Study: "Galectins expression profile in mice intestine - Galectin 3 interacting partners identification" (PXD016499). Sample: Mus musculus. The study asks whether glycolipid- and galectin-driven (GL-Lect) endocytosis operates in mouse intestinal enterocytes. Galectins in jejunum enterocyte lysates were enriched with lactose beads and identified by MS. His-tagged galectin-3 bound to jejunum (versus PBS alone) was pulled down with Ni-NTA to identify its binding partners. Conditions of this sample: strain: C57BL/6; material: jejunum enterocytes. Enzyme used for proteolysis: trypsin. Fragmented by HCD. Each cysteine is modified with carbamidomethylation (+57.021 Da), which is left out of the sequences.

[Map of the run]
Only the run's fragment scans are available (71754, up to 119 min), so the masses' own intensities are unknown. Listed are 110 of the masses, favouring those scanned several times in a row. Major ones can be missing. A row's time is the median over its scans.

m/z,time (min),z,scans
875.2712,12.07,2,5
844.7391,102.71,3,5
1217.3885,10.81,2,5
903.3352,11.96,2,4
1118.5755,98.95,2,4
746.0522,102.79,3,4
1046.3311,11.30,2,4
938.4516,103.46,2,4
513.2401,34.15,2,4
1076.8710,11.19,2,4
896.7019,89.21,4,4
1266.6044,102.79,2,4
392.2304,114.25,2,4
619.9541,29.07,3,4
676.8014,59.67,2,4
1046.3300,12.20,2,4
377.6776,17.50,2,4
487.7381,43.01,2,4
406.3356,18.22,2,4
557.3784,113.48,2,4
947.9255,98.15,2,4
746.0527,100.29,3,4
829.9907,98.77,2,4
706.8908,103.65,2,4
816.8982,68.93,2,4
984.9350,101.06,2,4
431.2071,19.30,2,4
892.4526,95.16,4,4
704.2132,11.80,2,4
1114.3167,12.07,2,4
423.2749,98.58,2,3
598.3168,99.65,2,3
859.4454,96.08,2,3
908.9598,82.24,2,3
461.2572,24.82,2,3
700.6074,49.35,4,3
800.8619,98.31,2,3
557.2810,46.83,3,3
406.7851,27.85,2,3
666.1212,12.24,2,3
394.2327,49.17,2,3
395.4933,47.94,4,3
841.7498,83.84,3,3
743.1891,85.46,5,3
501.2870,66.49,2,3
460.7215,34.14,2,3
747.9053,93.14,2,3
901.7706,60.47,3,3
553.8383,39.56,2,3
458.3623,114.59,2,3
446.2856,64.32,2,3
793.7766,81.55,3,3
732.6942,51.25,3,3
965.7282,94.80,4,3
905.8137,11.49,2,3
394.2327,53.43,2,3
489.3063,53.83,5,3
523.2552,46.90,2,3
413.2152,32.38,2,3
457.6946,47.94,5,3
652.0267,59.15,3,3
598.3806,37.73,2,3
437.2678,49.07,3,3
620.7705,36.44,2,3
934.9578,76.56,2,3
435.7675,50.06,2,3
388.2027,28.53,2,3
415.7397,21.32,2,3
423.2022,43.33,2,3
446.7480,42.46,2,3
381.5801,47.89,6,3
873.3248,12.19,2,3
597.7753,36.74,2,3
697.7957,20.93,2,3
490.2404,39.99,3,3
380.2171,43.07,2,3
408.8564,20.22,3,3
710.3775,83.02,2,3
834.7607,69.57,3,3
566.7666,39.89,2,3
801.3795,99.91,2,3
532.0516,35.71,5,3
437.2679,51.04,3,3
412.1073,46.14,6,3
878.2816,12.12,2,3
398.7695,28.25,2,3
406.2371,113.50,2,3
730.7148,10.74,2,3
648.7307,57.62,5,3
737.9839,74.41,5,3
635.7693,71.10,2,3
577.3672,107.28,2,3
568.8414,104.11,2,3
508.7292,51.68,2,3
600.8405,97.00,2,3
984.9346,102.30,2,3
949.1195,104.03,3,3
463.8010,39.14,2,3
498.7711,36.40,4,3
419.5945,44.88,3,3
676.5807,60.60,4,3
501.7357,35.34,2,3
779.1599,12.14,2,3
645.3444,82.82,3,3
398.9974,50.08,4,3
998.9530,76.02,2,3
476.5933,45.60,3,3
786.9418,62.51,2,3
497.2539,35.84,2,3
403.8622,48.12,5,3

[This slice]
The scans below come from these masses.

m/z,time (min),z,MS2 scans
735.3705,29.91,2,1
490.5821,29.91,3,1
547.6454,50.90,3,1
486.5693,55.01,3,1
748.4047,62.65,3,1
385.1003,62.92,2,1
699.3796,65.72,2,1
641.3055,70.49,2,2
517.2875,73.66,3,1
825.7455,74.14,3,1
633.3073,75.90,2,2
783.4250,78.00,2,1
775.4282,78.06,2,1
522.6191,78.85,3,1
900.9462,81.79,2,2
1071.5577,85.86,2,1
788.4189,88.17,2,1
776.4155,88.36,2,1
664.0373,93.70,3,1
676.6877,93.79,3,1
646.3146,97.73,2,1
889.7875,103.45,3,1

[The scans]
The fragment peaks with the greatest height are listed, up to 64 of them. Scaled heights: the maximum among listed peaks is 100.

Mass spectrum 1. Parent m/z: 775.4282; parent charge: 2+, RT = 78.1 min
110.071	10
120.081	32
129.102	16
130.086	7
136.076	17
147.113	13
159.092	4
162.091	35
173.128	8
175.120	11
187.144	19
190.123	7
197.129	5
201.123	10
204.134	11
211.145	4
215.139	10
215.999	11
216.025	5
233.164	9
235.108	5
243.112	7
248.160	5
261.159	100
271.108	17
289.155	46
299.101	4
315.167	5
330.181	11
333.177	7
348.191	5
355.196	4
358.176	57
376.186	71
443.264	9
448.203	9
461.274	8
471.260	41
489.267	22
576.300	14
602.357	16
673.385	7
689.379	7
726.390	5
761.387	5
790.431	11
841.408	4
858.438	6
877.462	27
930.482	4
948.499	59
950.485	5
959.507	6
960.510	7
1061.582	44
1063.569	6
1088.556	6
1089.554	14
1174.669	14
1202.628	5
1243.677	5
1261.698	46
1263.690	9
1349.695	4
Best hit: [+26.0157]-VYSILASTLKDEGK
How sure: fairly high, 85%
Interpreted peaks:
y(1)-H2O: 129.102
y(1)-NH3: 130.086
immonium Y: 136.076
y(1): 147.113
internal SI-CO: 173.128
internal TL-CO: 187.144
internal TL-H2O: 197.129
internal SI: 201.123
y(2): 204.134
internal TL: 215.139
a(2): 261.159
b(2): 289.155
y(3)-H2O: 315.167
y(3): 333.177
a(3): 348.191
b(3)-H2O: 358.176
b(3): 376.186
y(4): 448.203
a(4): 461.274
b(4)-H2O: 471.260
b(4): 489.267
y(5): 576.300
b(5): 602.357
b(6): 673.385
y(6): 689.379
y(7): 790.431
y(8): 877.462
y(9)-H2O: 930.482
y(9): 948.499
y(10): 1061.582
y(11): 1174.669
y(12): 1261.698

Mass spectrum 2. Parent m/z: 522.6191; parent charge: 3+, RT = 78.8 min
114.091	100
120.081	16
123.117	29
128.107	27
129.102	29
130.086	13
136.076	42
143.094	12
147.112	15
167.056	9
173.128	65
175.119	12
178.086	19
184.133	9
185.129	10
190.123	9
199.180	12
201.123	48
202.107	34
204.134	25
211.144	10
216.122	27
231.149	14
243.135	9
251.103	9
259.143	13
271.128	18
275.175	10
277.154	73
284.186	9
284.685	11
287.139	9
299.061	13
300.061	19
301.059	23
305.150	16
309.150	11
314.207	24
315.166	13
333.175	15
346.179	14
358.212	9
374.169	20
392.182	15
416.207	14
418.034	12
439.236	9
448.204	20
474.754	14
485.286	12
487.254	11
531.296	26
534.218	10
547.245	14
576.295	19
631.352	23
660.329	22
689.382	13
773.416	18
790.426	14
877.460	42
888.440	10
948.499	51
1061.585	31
Compared with scan 1, the neutral mass is about 15.99 Da heavier. Recurring here: scan 1's y(1), y(2), y(3), y(4), y(5), y(7), y(9) and y(10). Shifted by that mass: that scan's b(2) to 305.150, b(3) to 392.182, b(6) to 689.382.
Best hit: [+42.0106]-VYSILASTLKDEGK
How sure: fairly high, 85%
Interpreted peaks:
a(1): 114.091
y(1)-H2O: 129.102
y(1)-NH3: 130.086
immonium Y: 136.076
y(1): 147.112
internal SI-CO: 173.128
internal LA: 185.129
internal SI: 201.123
y(2): 204.134
internal YS: 251.103
a(2): 277.154
b(2)-H2O: 287.139
b(2): 305.150
internal SIL: 314.207
y(3)-H2O: 315.166
y(3): 333.175
b(3)-H2O: 374.169
b(3): 392.182
y(8)++: 439.236
y(4): 448.204
y(9)++: 474.754
b(4)-H2O: 487.254
y(10)++: 531.296
y(5): 576.295
y(12)++: 631.352
b(6): 689.382
y(7): 790.426
b(8): 877.460
y(9): 948.499
y(10): 1061.585

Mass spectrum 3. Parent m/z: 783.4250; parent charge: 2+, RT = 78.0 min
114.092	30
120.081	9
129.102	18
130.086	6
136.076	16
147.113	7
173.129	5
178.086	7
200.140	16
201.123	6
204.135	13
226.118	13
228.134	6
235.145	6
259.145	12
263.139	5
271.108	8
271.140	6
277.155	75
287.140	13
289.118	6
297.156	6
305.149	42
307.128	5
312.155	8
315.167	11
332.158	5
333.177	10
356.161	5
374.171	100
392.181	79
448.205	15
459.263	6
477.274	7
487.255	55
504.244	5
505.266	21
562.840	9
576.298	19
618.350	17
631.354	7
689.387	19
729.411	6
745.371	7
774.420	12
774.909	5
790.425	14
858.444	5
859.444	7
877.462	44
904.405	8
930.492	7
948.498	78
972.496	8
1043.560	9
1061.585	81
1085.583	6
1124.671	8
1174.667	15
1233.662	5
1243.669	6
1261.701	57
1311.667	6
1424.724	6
Same neutral mass as scan 2, at another charge. Recurring here: that scan's y(2), y(3), y(4), y(5), y(7), y(9), y(10) and y(12)++.
Best hit: [+42.0106]-VYSILASTLKDEGK
How sure: fairly high, 85%
Interpreted peaks:
a(1): 114.092
y(1)-H2O: 129.102
y(1)-NH3: 130.086
immonium Y: 136.076
y(1): 147.113
internal SI-CO: 173.129
internal SI: 201.123
y(2): 204.135
a(2): 277.155
b(2)-H2O: 287.140
b(2): 305.149
y(3)-H2O: 315.167
y(3): 333.177
b(3)-H2O: 374.171
b(3): 392.181
y(4): 448.205
a(4): 477.274
b(4)-H2O: 487.255
b(4): 505.266
y(5): 576.298
b(5): 618.350
y(12)++: 631.354
b(6): 689.387
p-H2O++: 774.420
p-NH3++: 774.909
y(7): 790.425
b(8): 877.462
y(9)-H2O: 930.492
y(9): 948.498
y(10): 1061.585
y(11): 1174.667
b(11): 1233.662
y(12): 1261.701

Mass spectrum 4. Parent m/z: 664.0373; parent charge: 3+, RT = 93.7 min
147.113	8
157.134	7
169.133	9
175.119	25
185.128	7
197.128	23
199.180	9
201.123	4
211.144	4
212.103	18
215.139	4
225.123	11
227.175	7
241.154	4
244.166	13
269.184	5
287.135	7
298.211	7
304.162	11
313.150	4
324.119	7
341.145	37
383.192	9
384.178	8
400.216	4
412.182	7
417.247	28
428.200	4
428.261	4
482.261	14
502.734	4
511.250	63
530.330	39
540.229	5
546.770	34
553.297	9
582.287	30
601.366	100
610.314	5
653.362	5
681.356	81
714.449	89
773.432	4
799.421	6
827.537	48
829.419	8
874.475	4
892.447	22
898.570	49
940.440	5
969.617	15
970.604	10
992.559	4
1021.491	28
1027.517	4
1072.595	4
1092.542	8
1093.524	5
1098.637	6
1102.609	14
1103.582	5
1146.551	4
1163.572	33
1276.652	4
Best hit: VPEGVAGAPNEAALLALIER
How sure: high, 98%
Interpreted peaks:
internal AL-CO: 157.134
a(2): 169.133
y(1): 175.119
internal AL: 185.128
b(2): 197.128
internal LL-CO: 199.180
internal PN: 212.103
internal LL: 227.175
y(2)-NH3: 287.135
internal ALL: 298.211
y(2): 304.162
internal PNE: 341.145
b(4): 383.192
y(3)-NH3: 400.216
internal APNE: 412.182
y(3): 417.247
b(5): 482.261
internal PEGVAG: 511.250
y(4): 530.330
b(6): 553.297
y(5): 601.366
b(7): 610.314
a(8): 653.362
b(8): 681.356
y(6): 714.449
y(7): 827.537
b(10): 892.447
y(8): 898.570
y(9): 969.617
b(11): 1021.491
b(12): 1092.542
b(13)-NH3: 1146.551
b(13): 1163.572
b(14): 1276.652

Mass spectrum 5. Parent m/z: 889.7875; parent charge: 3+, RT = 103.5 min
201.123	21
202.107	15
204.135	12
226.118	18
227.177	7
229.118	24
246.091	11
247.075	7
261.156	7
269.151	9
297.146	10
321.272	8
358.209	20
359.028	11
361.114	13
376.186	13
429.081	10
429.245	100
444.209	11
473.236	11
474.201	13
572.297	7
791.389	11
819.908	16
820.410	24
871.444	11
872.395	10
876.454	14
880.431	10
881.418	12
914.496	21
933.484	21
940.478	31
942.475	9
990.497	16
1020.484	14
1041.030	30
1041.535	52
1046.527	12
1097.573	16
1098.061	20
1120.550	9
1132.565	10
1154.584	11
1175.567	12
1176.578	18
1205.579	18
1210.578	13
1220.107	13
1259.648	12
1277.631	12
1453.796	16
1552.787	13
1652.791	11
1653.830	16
Best hit: IDMNLTDLLGELQRDPW[+31.9898]PVPQGK
How sure: fairly high, 85%
Interpreted peaks:
a(2): 201.123
y(2): 204.135
b(2): 229.118
internal DMN: 361.114
y(4): 429.245
internal NLTD: 444.209
b(4): 474.201
y(13)++: 791.389
y(14)++: 819.908
y(14)++ 13C: 820.410
y(15)++: 876.454
y(8): 940.478
y(17)++: 990.497
y(18)++: 1041.030
y(18)++ 13C: 1041.535
y(19)++: 1097.573
y(20)++: 1154.584
y(21)++: 1220.107
y(22)++: 1277.631

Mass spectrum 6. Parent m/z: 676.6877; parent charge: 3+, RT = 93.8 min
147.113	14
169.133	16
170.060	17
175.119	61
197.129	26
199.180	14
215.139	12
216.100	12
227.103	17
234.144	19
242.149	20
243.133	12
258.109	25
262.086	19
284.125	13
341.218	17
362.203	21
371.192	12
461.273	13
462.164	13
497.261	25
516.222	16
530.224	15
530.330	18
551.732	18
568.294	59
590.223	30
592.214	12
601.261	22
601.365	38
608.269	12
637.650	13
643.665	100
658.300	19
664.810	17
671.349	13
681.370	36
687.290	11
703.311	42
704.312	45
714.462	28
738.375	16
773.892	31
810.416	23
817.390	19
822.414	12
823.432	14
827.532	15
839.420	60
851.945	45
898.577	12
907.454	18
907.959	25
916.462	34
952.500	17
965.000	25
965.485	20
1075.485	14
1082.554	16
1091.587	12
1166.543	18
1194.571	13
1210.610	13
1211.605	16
Compared with scan 4, this peptide measures about 37.95 Da heavier. The peaks in common include scan 4's b(2), b(8), y(1), y(4), y(5), y(6), y(7) and y(8).
Best hit: VPEGVAGAPNEAALLALIER with a calcium ion in place of two protons (+37.947 Da); the site is not settled
How sure: fairly high, 90%
Interpreted peaks:
a(2): 169.133
y(1): 175.119
b(2): 197.129
internal PEG: 284.125
y(4): 530.330
y(17)+++: 568.294
y(5): 601.365
y(19)+++: 643.665
b(8): 681.370
y(6): 714.462
y(14)++: 738.375
y(15)++: 773.892
y(16)++: 823.432
y(7): 827.532
y(17)++: 851.945
y(8): 898.577
y(18)-H2O++: 907.454
y(18)-NH3++: 907.959
y(18)++: 916.462
y(19)++: 965.000

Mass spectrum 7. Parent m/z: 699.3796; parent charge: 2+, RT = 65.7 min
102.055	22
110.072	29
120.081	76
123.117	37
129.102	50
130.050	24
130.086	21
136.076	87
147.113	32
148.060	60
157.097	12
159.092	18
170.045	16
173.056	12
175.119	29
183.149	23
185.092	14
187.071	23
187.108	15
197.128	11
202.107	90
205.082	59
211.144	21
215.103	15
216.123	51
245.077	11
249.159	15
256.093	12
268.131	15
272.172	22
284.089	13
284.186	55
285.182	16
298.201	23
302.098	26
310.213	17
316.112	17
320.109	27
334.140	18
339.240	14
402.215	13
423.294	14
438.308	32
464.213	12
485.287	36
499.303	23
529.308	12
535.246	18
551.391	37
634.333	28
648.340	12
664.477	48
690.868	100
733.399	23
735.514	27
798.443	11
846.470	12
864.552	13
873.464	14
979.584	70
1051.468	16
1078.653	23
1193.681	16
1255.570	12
Best hit: KPLVIIAEDVDGE
How sure: high, 99%
Interpreted peaks:
immonium E: 102.055
y(1)-H2O: 130.050
y(1): 148.060
y(2)-H2O: 187.071
y(2): 205.082
y(3)-H2O: 302.098
internal PLV: 310.213
internal AED: 316.112
y(3): 320.109
b(3): 339.240
internal PLVI: 423.294
b(4): 438.308
b(5): 551.391
b(6): 664.477
p-NH3++: 690.868
b(7): 735.514
b(8): 864.552
b(9): 979.584
b(10): 1078.653
b(11): 1193.681

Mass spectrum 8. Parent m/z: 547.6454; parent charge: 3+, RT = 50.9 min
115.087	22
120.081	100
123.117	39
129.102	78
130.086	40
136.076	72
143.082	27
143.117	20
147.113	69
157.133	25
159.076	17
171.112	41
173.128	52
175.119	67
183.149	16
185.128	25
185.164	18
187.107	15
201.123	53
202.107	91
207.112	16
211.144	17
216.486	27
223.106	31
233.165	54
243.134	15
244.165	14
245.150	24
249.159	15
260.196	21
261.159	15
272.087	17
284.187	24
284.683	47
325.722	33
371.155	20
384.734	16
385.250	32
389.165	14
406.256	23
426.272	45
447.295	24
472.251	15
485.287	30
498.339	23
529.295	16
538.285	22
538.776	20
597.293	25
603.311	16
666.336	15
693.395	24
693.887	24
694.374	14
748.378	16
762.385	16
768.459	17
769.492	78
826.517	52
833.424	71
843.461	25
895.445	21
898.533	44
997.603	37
Best hit: AAISDSVVEPAAKAALK
How sure: fairly high, 90%
Interpreted peaks:
a(2): 115.087
y(1)-H2O: 129.102
y(1)-NH3: 130.086
b(2): 143.082
y(1): 147.113
y(2): 260.196
y(8)++: 385.250
y(8): 769.492
y(9): 898.533
y(10): 997.603

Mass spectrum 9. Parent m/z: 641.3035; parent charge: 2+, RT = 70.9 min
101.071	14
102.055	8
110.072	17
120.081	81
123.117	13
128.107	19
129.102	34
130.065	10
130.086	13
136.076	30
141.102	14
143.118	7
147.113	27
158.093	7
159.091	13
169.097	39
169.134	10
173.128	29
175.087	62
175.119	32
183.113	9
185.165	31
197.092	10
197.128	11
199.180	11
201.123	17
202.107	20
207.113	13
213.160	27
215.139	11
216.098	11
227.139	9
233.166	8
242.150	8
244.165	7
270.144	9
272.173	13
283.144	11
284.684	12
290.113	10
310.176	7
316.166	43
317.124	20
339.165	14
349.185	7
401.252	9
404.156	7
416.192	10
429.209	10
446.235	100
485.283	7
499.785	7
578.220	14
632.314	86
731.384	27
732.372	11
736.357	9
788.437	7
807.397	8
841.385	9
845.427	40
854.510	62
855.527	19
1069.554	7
Best hit: FSW[+15.9949]NVWPSSR
How sure: medium, 70%
Interpreted peaks:
immonium F: 120.081
y(1)-NH3: 158.093
immonium W: 159.091
y(1): 175.119
a(2): 207.113
y(3): 349.185
internal SW[+15.9949]N: 404.156
internal W[+15.9949]NV: 416.192
y(4)-NH3: 429.209
y(4): 446.235
y(5): 632.314
y(6): 731.384
y(7): 845.427

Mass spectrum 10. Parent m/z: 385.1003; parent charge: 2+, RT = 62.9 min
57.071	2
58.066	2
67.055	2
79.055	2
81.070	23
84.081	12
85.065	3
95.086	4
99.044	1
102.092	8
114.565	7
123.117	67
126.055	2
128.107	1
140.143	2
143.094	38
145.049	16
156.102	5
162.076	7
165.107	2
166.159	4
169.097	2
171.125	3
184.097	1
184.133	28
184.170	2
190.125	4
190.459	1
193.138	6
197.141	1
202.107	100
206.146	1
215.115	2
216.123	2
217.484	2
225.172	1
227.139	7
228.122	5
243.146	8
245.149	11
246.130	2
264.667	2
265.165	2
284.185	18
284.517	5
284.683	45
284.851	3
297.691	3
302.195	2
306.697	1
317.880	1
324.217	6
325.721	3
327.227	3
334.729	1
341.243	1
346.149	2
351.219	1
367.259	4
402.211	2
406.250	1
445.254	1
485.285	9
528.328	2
Best hit: no confident match

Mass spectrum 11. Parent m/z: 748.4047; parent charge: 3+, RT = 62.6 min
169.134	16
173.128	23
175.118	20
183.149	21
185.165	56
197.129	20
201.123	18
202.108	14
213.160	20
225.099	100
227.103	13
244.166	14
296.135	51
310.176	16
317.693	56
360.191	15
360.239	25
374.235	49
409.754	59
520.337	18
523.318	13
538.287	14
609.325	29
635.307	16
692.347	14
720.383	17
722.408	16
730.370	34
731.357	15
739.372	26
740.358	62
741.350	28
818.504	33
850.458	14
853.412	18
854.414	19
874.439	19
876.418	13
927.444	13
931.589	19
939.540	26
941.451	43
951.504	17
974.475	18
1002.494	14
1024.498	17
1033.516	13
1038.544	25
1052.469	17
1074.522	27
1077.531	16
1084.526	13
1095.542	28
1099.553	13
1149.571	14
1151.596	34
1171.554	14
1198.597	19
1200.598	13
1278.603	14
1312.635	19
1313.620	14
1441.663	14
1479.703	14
Best hit: LRIHNLALNCSTQLADLYK
How sure: high, 99%
Interpreted peaks:
y(2): 310.176
b(5)++: 317.693
b(6)++: 374.235
b(7)++: 409.754
b(4): 520.337
b(9)++: 523.318
y(4): 538.287
y(5): 609.325
y(6): 722.408
y(13)-NH3++: 740.358
b(7): 818.504
y(7): 850.458
b(8): 931.589
y(8): 951.504
y(9): 1038.544
y(11): 1312.635
y(13)-NH3: 1479.703

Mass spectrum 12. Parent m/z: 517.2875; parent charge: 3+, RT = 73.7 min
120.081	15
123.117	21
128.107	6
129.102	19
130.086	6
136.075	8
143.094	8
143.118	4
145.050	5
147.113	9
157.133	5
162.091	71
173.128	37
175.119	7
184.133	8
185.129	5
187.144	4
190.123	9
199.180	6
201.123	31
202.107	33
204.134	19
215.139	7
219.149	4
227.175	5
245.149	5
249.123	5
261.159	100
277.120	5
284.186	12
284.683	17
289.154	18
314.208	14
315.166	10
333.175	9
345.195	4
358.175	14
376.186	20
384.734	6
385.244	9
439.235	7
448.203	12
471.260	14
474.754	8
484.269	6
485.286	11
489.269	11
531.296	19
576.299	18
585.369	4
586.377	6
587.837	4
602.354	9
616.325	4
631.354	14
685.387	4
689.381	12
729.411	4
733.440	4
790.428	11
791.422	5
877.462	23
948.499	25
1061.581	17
The same neutral mass as scan 1, in a different charge state, but 4 min earlier. The peaks in common include scan 1's y(3), y(4), y(5), y(6), y(7), y(8), y(9) and y(10).
Best hit: [+26.0157]-VYSILASTLKDEGK
How sure: medium, 80%
Interpreted peaks:
y(1)-H2O: 129.102
y(1)-NH3: 130.086
immonium Y: 136.075
y(1): 147.113
internal LA-CO: 157.133
internal SI-CO: 173.128
internal LA: 185.129
internal TL-CO: 187.144
internal IL-CO: 199.180
internal SI: 201.123
y(2): 204.134
internal TL: 215.139
internal IL: 227.175
a(2): 261.159
b(2): 289.154
internal SIL: 314.208
y(3)-H2O: 315.166
y(3): 333.175
y(6)++: 345.195
b(3)-H2O: 358.175
b(3): 376.186
internal SILA: 385.244
y(8)++: 439.235
y(4): 448.203
b(4)-H2O: 471.260
y(9)++: 474.754
b(4): 489.269
y(10)++: 531.296
y(5): 576.299
y(11)++: 587.837
b(5): 602.354
y(12)++: 631.354
y(6): 689.381
y(7): 790.428
y(8): 877.462
y(9): 948.499
y(10): 1061.581

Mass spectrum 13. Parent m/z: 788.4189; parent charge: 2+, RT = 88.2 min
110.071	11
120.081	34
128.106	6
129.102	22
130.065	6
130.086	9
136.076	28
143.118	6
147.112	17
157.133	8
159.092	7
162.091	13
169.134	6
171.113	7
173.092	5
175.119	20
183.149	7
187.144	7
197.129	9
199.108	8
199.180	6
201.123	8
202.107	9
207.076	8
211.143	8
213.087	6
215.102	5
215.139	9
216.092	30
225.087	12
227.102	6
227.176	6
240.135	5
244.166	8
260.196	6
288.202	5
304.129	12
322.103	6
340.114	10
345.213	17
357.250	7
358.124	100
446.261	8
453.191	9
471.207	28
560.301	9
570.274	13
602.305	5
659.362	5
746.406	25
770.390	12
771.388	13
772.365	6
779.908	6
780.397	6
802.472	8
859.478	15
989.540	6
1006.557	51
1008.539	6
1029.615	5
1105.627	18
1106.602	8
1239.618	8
Best hit: [+42.0106]-EADLVFISVNTPTK
How sure: fairly high, 85%
Interpreted peaks:
immonium F: 120.081
y(1)-H2O: 129.102
y(1)-NH3: 130.086
y(1): 147.112
internal TP-CO: 171.113
internal TP: 199.108
internal IS: 201.123
a(2): 215.102
b(2)-H2O: 225.087
b(3)-H2O: 340.114
y(3): 345.213
b(3): 358.124
y(4): 446.261
b(4)-H2O: 453.191
b(4): 471.207
y(5): 560.301
b(5): 570.274
y(6): 659.362
y(7): 746.406
p-NH3++: 779.908
y(8): 859.478
y(9)-NH3: 989.540
y(9): 1006.557
y(10): 1105.627

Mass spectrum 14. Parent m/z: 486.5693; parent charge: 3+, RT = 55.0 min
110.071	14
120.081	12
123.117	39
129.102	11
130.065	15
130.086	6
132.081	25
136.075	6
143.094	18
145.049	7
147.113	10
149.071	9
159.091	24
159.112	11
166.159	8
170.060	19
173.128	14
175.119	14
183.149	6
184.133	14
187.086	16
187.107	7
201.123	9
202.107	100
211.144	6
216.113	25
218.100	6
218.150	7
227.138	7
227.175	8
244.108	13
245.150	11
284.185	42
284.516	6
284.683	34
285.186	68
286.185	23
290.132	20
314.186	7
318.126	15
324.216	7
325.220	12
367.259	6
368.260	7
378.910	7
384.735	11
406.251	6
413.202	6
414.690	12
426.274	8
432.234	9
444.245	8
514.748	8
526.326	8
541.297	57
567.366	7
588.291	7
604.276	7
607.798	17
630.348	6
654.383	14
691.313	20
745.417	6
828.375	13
Best hit: GWSVSLHSGDAWR
How sure: high, 99%
Interpreted peaks:
immonium H: 110.071
immonium W: 159.091
y(1): 175.119
a(2): 216.113
b(2): 244.108
y(7)++: 414.690
y(3): 432.234
y(9)++: 514.748
y(11)++: 607.798
y(6): 691.313
y(7): 828.375

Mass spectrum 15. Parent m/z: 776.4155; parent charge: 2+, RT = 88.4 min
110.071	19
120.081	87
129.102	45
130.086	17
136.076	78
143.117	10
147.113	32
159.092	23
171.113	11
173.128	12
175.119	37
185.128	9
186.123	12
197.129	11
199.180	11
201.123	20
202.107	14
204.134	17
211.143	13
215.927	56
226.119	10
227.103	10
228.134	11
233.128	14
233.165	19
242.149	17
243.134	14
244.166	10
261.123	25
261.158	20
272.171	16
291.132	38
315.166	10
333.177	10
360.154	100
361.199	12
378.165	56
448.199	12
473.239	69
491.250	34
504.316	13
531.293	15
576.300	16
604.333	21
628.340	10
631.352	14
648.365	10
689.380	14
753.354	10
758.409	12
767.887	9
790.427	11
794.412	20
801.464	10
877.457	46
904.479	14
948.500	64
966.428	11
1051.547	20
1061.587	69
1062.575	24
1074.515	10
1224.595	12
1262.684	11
Against scan 1, this peptide measures about 1.97 Da heavier. The peaks in common include scan 1's y(3), y(4), y(5), y(6), y(7), y(8), y(9) and y(10). Shifted by that mass: scan 1's b(2) to 291.132, b(3) to 378.165, b(4) to 491.250, b(5) to 604.333.
Best hit: [+27.9949]-VYSILASTLKDEGK
How sure: fairly high, 90%
Interpreted peaks:
y(1)-H2O: 129.102
y(1)-NH3: 130.086
immonium Y: 136.076
y(1): 147.113
internal SI-CO: 173.128
internal LA: 185.128
y(2)-H2O: 186.123
internal SI: 201.123
y(2): 204.134
b(2): 291.132
y(3)-H2O: 315.166
y(3): 333.177
b(3)-H2O: 360.154
b(3): 378.165
y(4): 448.199
b(4)-H2O: 473.239
b(4): 491.250
y(10)++: 531.293
y(5): 576.300
b(5): 604.333
y(12)++: 631.352
y(6): 689.380
y(7): 790.427
y(8): 877.457
y(9): 948.500
y(10): 1061.587

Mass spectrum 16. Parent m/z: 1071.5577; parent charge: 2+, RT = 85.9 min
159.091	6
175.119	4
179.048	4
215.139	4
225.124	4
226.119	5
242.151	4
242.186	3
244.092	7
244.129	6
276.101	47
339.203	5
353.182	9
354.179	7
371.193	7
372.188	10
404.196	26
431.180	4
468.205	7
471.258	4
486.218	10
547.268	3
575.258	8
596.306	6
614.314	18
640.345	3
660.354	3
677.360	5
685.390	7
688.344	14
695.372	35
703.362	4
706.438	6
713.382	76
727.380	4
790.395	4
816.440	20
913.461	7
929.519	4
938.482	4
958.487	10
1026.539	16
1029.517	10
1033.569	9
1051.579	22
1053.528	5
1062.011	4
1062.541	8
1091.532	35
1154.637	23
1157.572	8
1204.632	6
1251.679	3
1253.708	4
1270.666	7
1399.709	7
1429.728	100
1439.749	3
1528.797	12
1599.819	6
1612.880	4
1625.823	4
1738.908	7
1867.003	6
Best hit: ELQDKVPQLPGFSWIKPC
How sure: high, 99%
Interpreted peaks:
immonium W: 159.091
y(1): 179.048
a(2): 215.139
b(2)-H2O: 225.124
internal PQ: 226.119
internal LQ: 242.151
internal IK: 242.186
internal QD: 244.092
internal DK: 244.129
y(2): 276.101
internal PQL: 339.203
b(3)-H2O: 353.182
b(3): 371.193
internal QDK: 372.188
y(3): 404.196
b(4)-H2O: 468.205
internal QDKV: 471.258
b(4): 486.218
internal PGFSW: 575.258
b(5)-H2O: 596.306
b(5): 614.314
internal PQLPGF: 640.345
a(6): 685.390
internal PGFSWI: 688.344
b(6)-H2O: 695.372
y(5): 703.362
b(6): 713.382
y(6): 790.395
b(9)-H2O: 1033.569
b(9): 1051.579
p-H2O++: 1062.541
y(9): 1091.532
y(12): 1429.728
b(13): 1439.749
y(13): 1528.797
b(14): 1625.823
b(15): 1738.908
b(16): 1867.003

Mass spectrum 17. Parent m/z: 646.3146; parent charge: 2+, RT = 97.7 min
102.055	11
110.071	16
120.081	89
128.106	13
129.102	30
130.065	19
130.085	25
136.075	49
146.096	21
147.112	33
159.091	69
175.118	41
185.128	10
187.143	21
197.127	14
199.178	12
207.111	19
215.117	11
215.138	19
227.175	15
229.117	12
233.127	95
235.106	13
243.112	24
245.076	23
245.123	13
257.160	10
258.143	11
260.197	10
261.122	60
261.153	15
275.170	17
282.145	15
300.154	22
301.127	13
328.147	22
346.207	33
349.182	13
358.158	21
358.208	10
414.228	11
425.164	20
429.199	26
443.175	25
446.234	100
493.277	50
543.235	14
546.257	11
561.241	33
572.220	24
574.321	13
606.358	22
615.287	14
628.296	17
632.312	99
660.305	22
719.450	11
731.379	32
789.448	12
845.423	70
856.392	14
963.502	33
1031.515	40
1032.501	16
Best hit: [+26.0157]-FSWNVWPSSR
How sure: fairly high, 85%
Interpreted peaks:
immonium F: 120.081
a(1): 146.096
immonium W: 159.091
y(1): 175.118
a(2): 233.127
b(2)-H2O: 243.112
y(2)-NH3: 245.123
b(2): 261.122
internal WN: 301.127
y(3): 349.182
y(4): 446.234
b(4)-H2O: 543.235
b(4): 561.241
y(5)-NH3: 615.287
y(5): 632.312
b(5): 660.305
y(6): 731.379
y(7): 845.423

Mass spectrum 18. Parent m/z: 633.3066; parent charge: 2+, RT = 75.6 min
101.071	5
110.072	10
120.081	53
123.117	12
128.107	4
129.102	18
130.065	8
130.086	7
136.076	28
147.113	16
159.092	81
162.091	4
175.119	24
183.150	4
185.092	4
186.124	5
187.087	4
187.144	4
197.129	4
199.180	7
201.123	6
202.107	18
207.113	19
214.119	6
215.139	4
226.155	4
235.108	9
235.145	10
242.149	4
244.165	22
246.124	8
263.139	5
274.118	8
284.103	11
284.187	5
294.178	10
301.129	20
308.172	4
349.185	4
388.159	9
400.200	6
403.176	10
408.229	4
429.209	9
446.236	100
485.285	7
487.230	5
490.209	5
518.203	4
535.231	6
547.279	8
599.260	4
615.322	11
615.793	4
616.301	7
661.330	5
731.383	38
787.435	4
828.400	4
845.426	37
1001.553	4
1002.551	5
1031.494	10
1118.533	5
Against scan 17, the neutral mass is about 26.02 Da lighter. Recurring here: that scan's y(1), y(3), y(4), y(6) and y(7). Shifted by that mass: that scan's b(2) to 235.108, b(4) to 535.231.
Best hit: FSWNVWPSSR
How sure: high, 99%
Interpreted peaks:
immonium F: 120.081
immonium W: 159.092
y(1): 175.119
internal PS: 185.092
internal NV-CO: 186.124
a(2): 207.113
internal NV: 214.119
b(2): 235.108
internal SW-CO: 246.124
internal SW: 274.118
internal WN: 301.129
y(3): 349.185
internal SWN: 388.159
internal WNV: 400.200
b(3)-H2O: 403.176
y(4)-NH3: 429.209
y(4): 446.236
internal SWNV: 487.230
b(4)-NH3: 518.203
b(4): 535.231
y(6): 731.383
y(7)-NH3: 828.400
y(7): 845.426
y(9): 1118.533

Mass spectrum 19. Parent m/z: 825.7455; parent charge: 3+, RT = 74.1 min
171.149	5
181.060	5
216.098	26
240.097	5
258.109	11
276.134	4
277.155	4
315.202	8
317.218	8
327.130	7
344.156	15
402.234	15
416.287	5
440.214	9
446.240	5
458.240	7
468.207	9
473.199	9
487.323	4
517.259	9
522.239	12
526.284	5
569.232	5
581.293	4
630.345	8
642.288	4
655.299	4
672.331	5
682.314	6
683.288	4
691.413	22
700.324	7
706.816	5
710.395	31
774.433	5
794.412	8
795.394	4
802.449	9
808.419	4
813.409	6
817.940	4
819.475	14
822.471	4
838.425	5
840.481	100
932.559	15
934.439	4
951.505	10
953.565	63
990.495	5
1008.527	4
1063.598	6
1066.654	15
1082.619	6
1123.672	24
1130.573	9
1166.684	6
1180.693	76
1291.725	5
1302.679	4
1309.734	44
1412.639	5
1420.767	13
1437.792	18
Best hit: VVGIHM[+15.9949]QGIGCDEMLQGFAVAVK
How sure: high, 99%
Interpreted peaks:
a(2): 171.149
y(3): 317.218
y(4): 416.287
y(5): 487.323
b(12)++: 642.288
y(7): 691.413
b(13)++: 706.816
y(8)-NH3: 802.449
y(8): 819.475
b(8): 838.425
y(9): 932.559
b(9): 951.505
b(10): 1008.527
y(10): 1063.598
b(13): 1412.639

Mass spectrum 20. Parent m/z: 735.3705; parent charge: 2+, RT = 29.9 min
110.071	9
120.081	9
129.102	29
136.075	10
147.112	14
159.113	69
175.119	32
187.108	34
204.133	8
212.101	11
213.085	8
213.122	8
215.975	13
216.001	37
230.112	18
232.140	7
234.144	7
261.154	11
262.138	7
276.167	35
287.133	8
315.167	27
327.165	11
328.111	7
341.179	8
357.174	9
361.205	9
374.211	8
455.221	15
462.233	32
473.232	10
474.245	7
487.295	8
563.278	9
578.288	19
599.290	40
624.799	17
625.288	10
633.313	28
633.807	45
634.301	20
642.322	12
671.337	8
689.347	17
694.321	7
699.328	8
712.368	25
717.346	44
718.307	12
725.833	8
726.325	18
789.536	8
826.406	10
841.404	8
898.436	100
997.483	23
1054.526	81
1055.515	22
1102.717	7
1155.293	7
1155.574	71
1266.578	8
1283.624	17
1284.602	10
Best hit: SVQTGVGELHGETR
How sure: high, 99%
Interpreted peaks:
immonium H: 110.071
a(2): 159.113
y(1): 175.119
b(2): 187.108
internal QT-H2O: 212.101
internal QT: 230.112
y(2): 276.167
internal QTG: 287.133
b(3): 315.167
b(5)-H2O: 455.221
y(4): 462.233
b(5): 473.232
y(11)++: 578.288
y(5): 599.290
y(12)-H2O++: 633.313
y(12)-NH3++: 633.807
y(12)++: 642.322
y(6): 712.368
y(7): 841.404
y(8): 898.436
y(10): 1054.526
y(11): 1155.574
y(12): 1283.624

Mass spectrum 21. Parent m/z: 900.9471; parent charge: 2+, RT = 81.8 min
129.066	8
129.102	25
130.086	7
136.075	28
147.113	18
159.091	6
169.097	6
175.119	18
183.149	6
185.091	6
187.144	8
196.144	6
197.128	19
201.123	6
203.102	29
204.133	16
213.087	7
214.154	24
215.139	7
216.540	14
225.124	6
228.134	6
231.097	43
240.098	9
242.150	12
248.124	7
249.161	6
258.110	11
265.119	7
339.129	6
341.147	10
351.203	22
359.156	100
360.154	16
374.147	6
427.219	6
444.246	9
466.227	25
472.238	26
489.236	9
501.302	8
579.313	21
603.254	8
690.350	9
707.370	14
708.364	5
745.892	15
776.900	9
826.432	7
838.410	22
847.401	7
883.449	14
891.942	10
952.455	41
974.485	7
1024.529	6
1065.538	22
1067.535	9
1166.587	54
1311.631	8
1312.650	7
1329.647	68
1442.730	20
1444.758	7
Best hit: TEQIYTLNMQLDFGK
How sure: high, 99%
Interpreted peaks:
y(1)-H2O: 129.102
y(1)-NH3: 130.086
immonium Y: 136.075
y(1): 147.113
internal TL-CO: 187.144
internal TL-H2O: 197.128
a(2): 203.102
y(2): 204.133
b(2)-H2O: 213.087
internal QI-CO: 214.154
internal TL: 215.139
internal LN: 228.134
b(2): 231.097
internal EQ-H2O: 240.098
internal QI: 242.150
internal EQ: 258.110
internal YT: 265.119
b(3)-H2O: 341.147
y(3): 351.203
b(3): 359.156
internal NMQ: 374.147
a(4): 444.246
y(4): 466.227
b(4): 472.238
y(5): 579.313
y(6)-NH3: 690.350
y(6): 707.370
y(13)-H2O++: 776.900
y(7): 838.410
p-H2O++: 891.942
y(8): 952.455
y(9): 1065.538
y(10): 1166.587
y(11)-H2O: 1311.631
y(11): 1329.647
y(12): 1442.730

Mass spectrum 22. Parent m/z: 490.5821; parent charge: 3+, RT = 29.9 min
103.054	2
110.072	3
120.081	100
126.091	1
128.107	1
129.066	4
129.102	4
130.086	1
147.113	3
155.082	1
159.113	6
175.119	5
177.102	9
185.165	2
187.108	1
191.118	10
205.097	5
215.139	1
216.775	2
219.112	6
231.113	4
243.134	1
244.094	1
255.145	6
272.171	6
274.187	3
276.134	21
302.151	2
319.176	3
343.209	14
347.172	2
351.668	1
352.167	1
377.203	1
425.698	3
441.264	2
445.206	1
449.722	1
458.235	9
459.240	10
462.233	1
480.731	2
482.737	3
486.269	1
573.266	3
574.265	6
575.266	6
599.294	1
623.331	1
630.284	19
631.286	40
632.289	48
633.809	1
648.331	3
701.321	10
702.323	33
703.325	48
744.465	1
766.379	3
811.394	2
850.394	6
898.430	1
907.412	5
The same neutral mass as scan 20, at another charge and at about the same time. Recurring here: that scan's b(2), y(1), y(4), y(5) and y(8).
Best hit: SVQTGVGELHGETR
How sure: fairly high, 90%
Interpreted peaks:
immonium H: 110.072
a(2): 159.113
y(1): 175.119
b(2): 187.108
y(4)-NH3: 445.206
y(8)++: 449.722
y(4): 462.233
y(5): 599.294
y(12)-NH3++: 633.809
y(8): 898.430

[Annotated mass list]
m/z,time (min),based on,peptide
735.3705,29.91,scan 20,SVQTGVGELHGETR
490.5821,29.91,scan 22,SVQTGVGELHGETR
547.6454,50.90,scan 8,AAISDSVVEPAAKAALK
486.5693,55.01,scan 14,GWSVSLHSGDAWR
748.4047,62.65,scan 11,LRIHNLALNCSTQLADLYK
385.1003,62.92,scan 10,not assigned
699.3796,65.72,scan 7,KPLVIIAEDVDGE
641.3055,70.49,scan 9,FSW[+15.9949]NVWPSSR (uncertain)
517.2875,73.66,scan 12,[+26.0157]-VYSILASTLKDEGK (uncertain)
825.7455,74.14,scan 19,VVGIHM[+15.9949]QGIGCDEMLQGFAVAVK
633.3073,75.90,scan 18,FSWNVWPSSR
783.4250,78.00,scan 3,[+42.0106]-VYSILASTLKDEGK
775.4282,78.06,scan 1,[+26.0157]-VYSILASTLKDEGK
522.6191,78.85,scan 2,[+42.0106]-VYSILASTLKDEGK
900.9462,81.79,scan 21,TEQIYTLNMQLDFGK
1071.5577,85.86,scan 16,ELQDKVPQLPGFSWIKPC
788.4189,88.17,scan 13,[+42.0106]-EADLVFISVNTPTK
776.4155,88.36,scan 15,[+27.9949]-VYSILASTLKDEGK
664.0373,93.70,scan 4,VPEGVAGAPNEAALLALIER
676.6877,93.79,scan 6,VPEGVAGAPNEAALLALIER + a calcium ion in place of two protons (+37.947 Da) (site open)
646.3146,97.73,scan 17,[+26.0157]-FSWNVWPSSR
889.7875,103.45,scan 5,IDMNLTDLLGELQRDPW[+31.9898]PVPQGK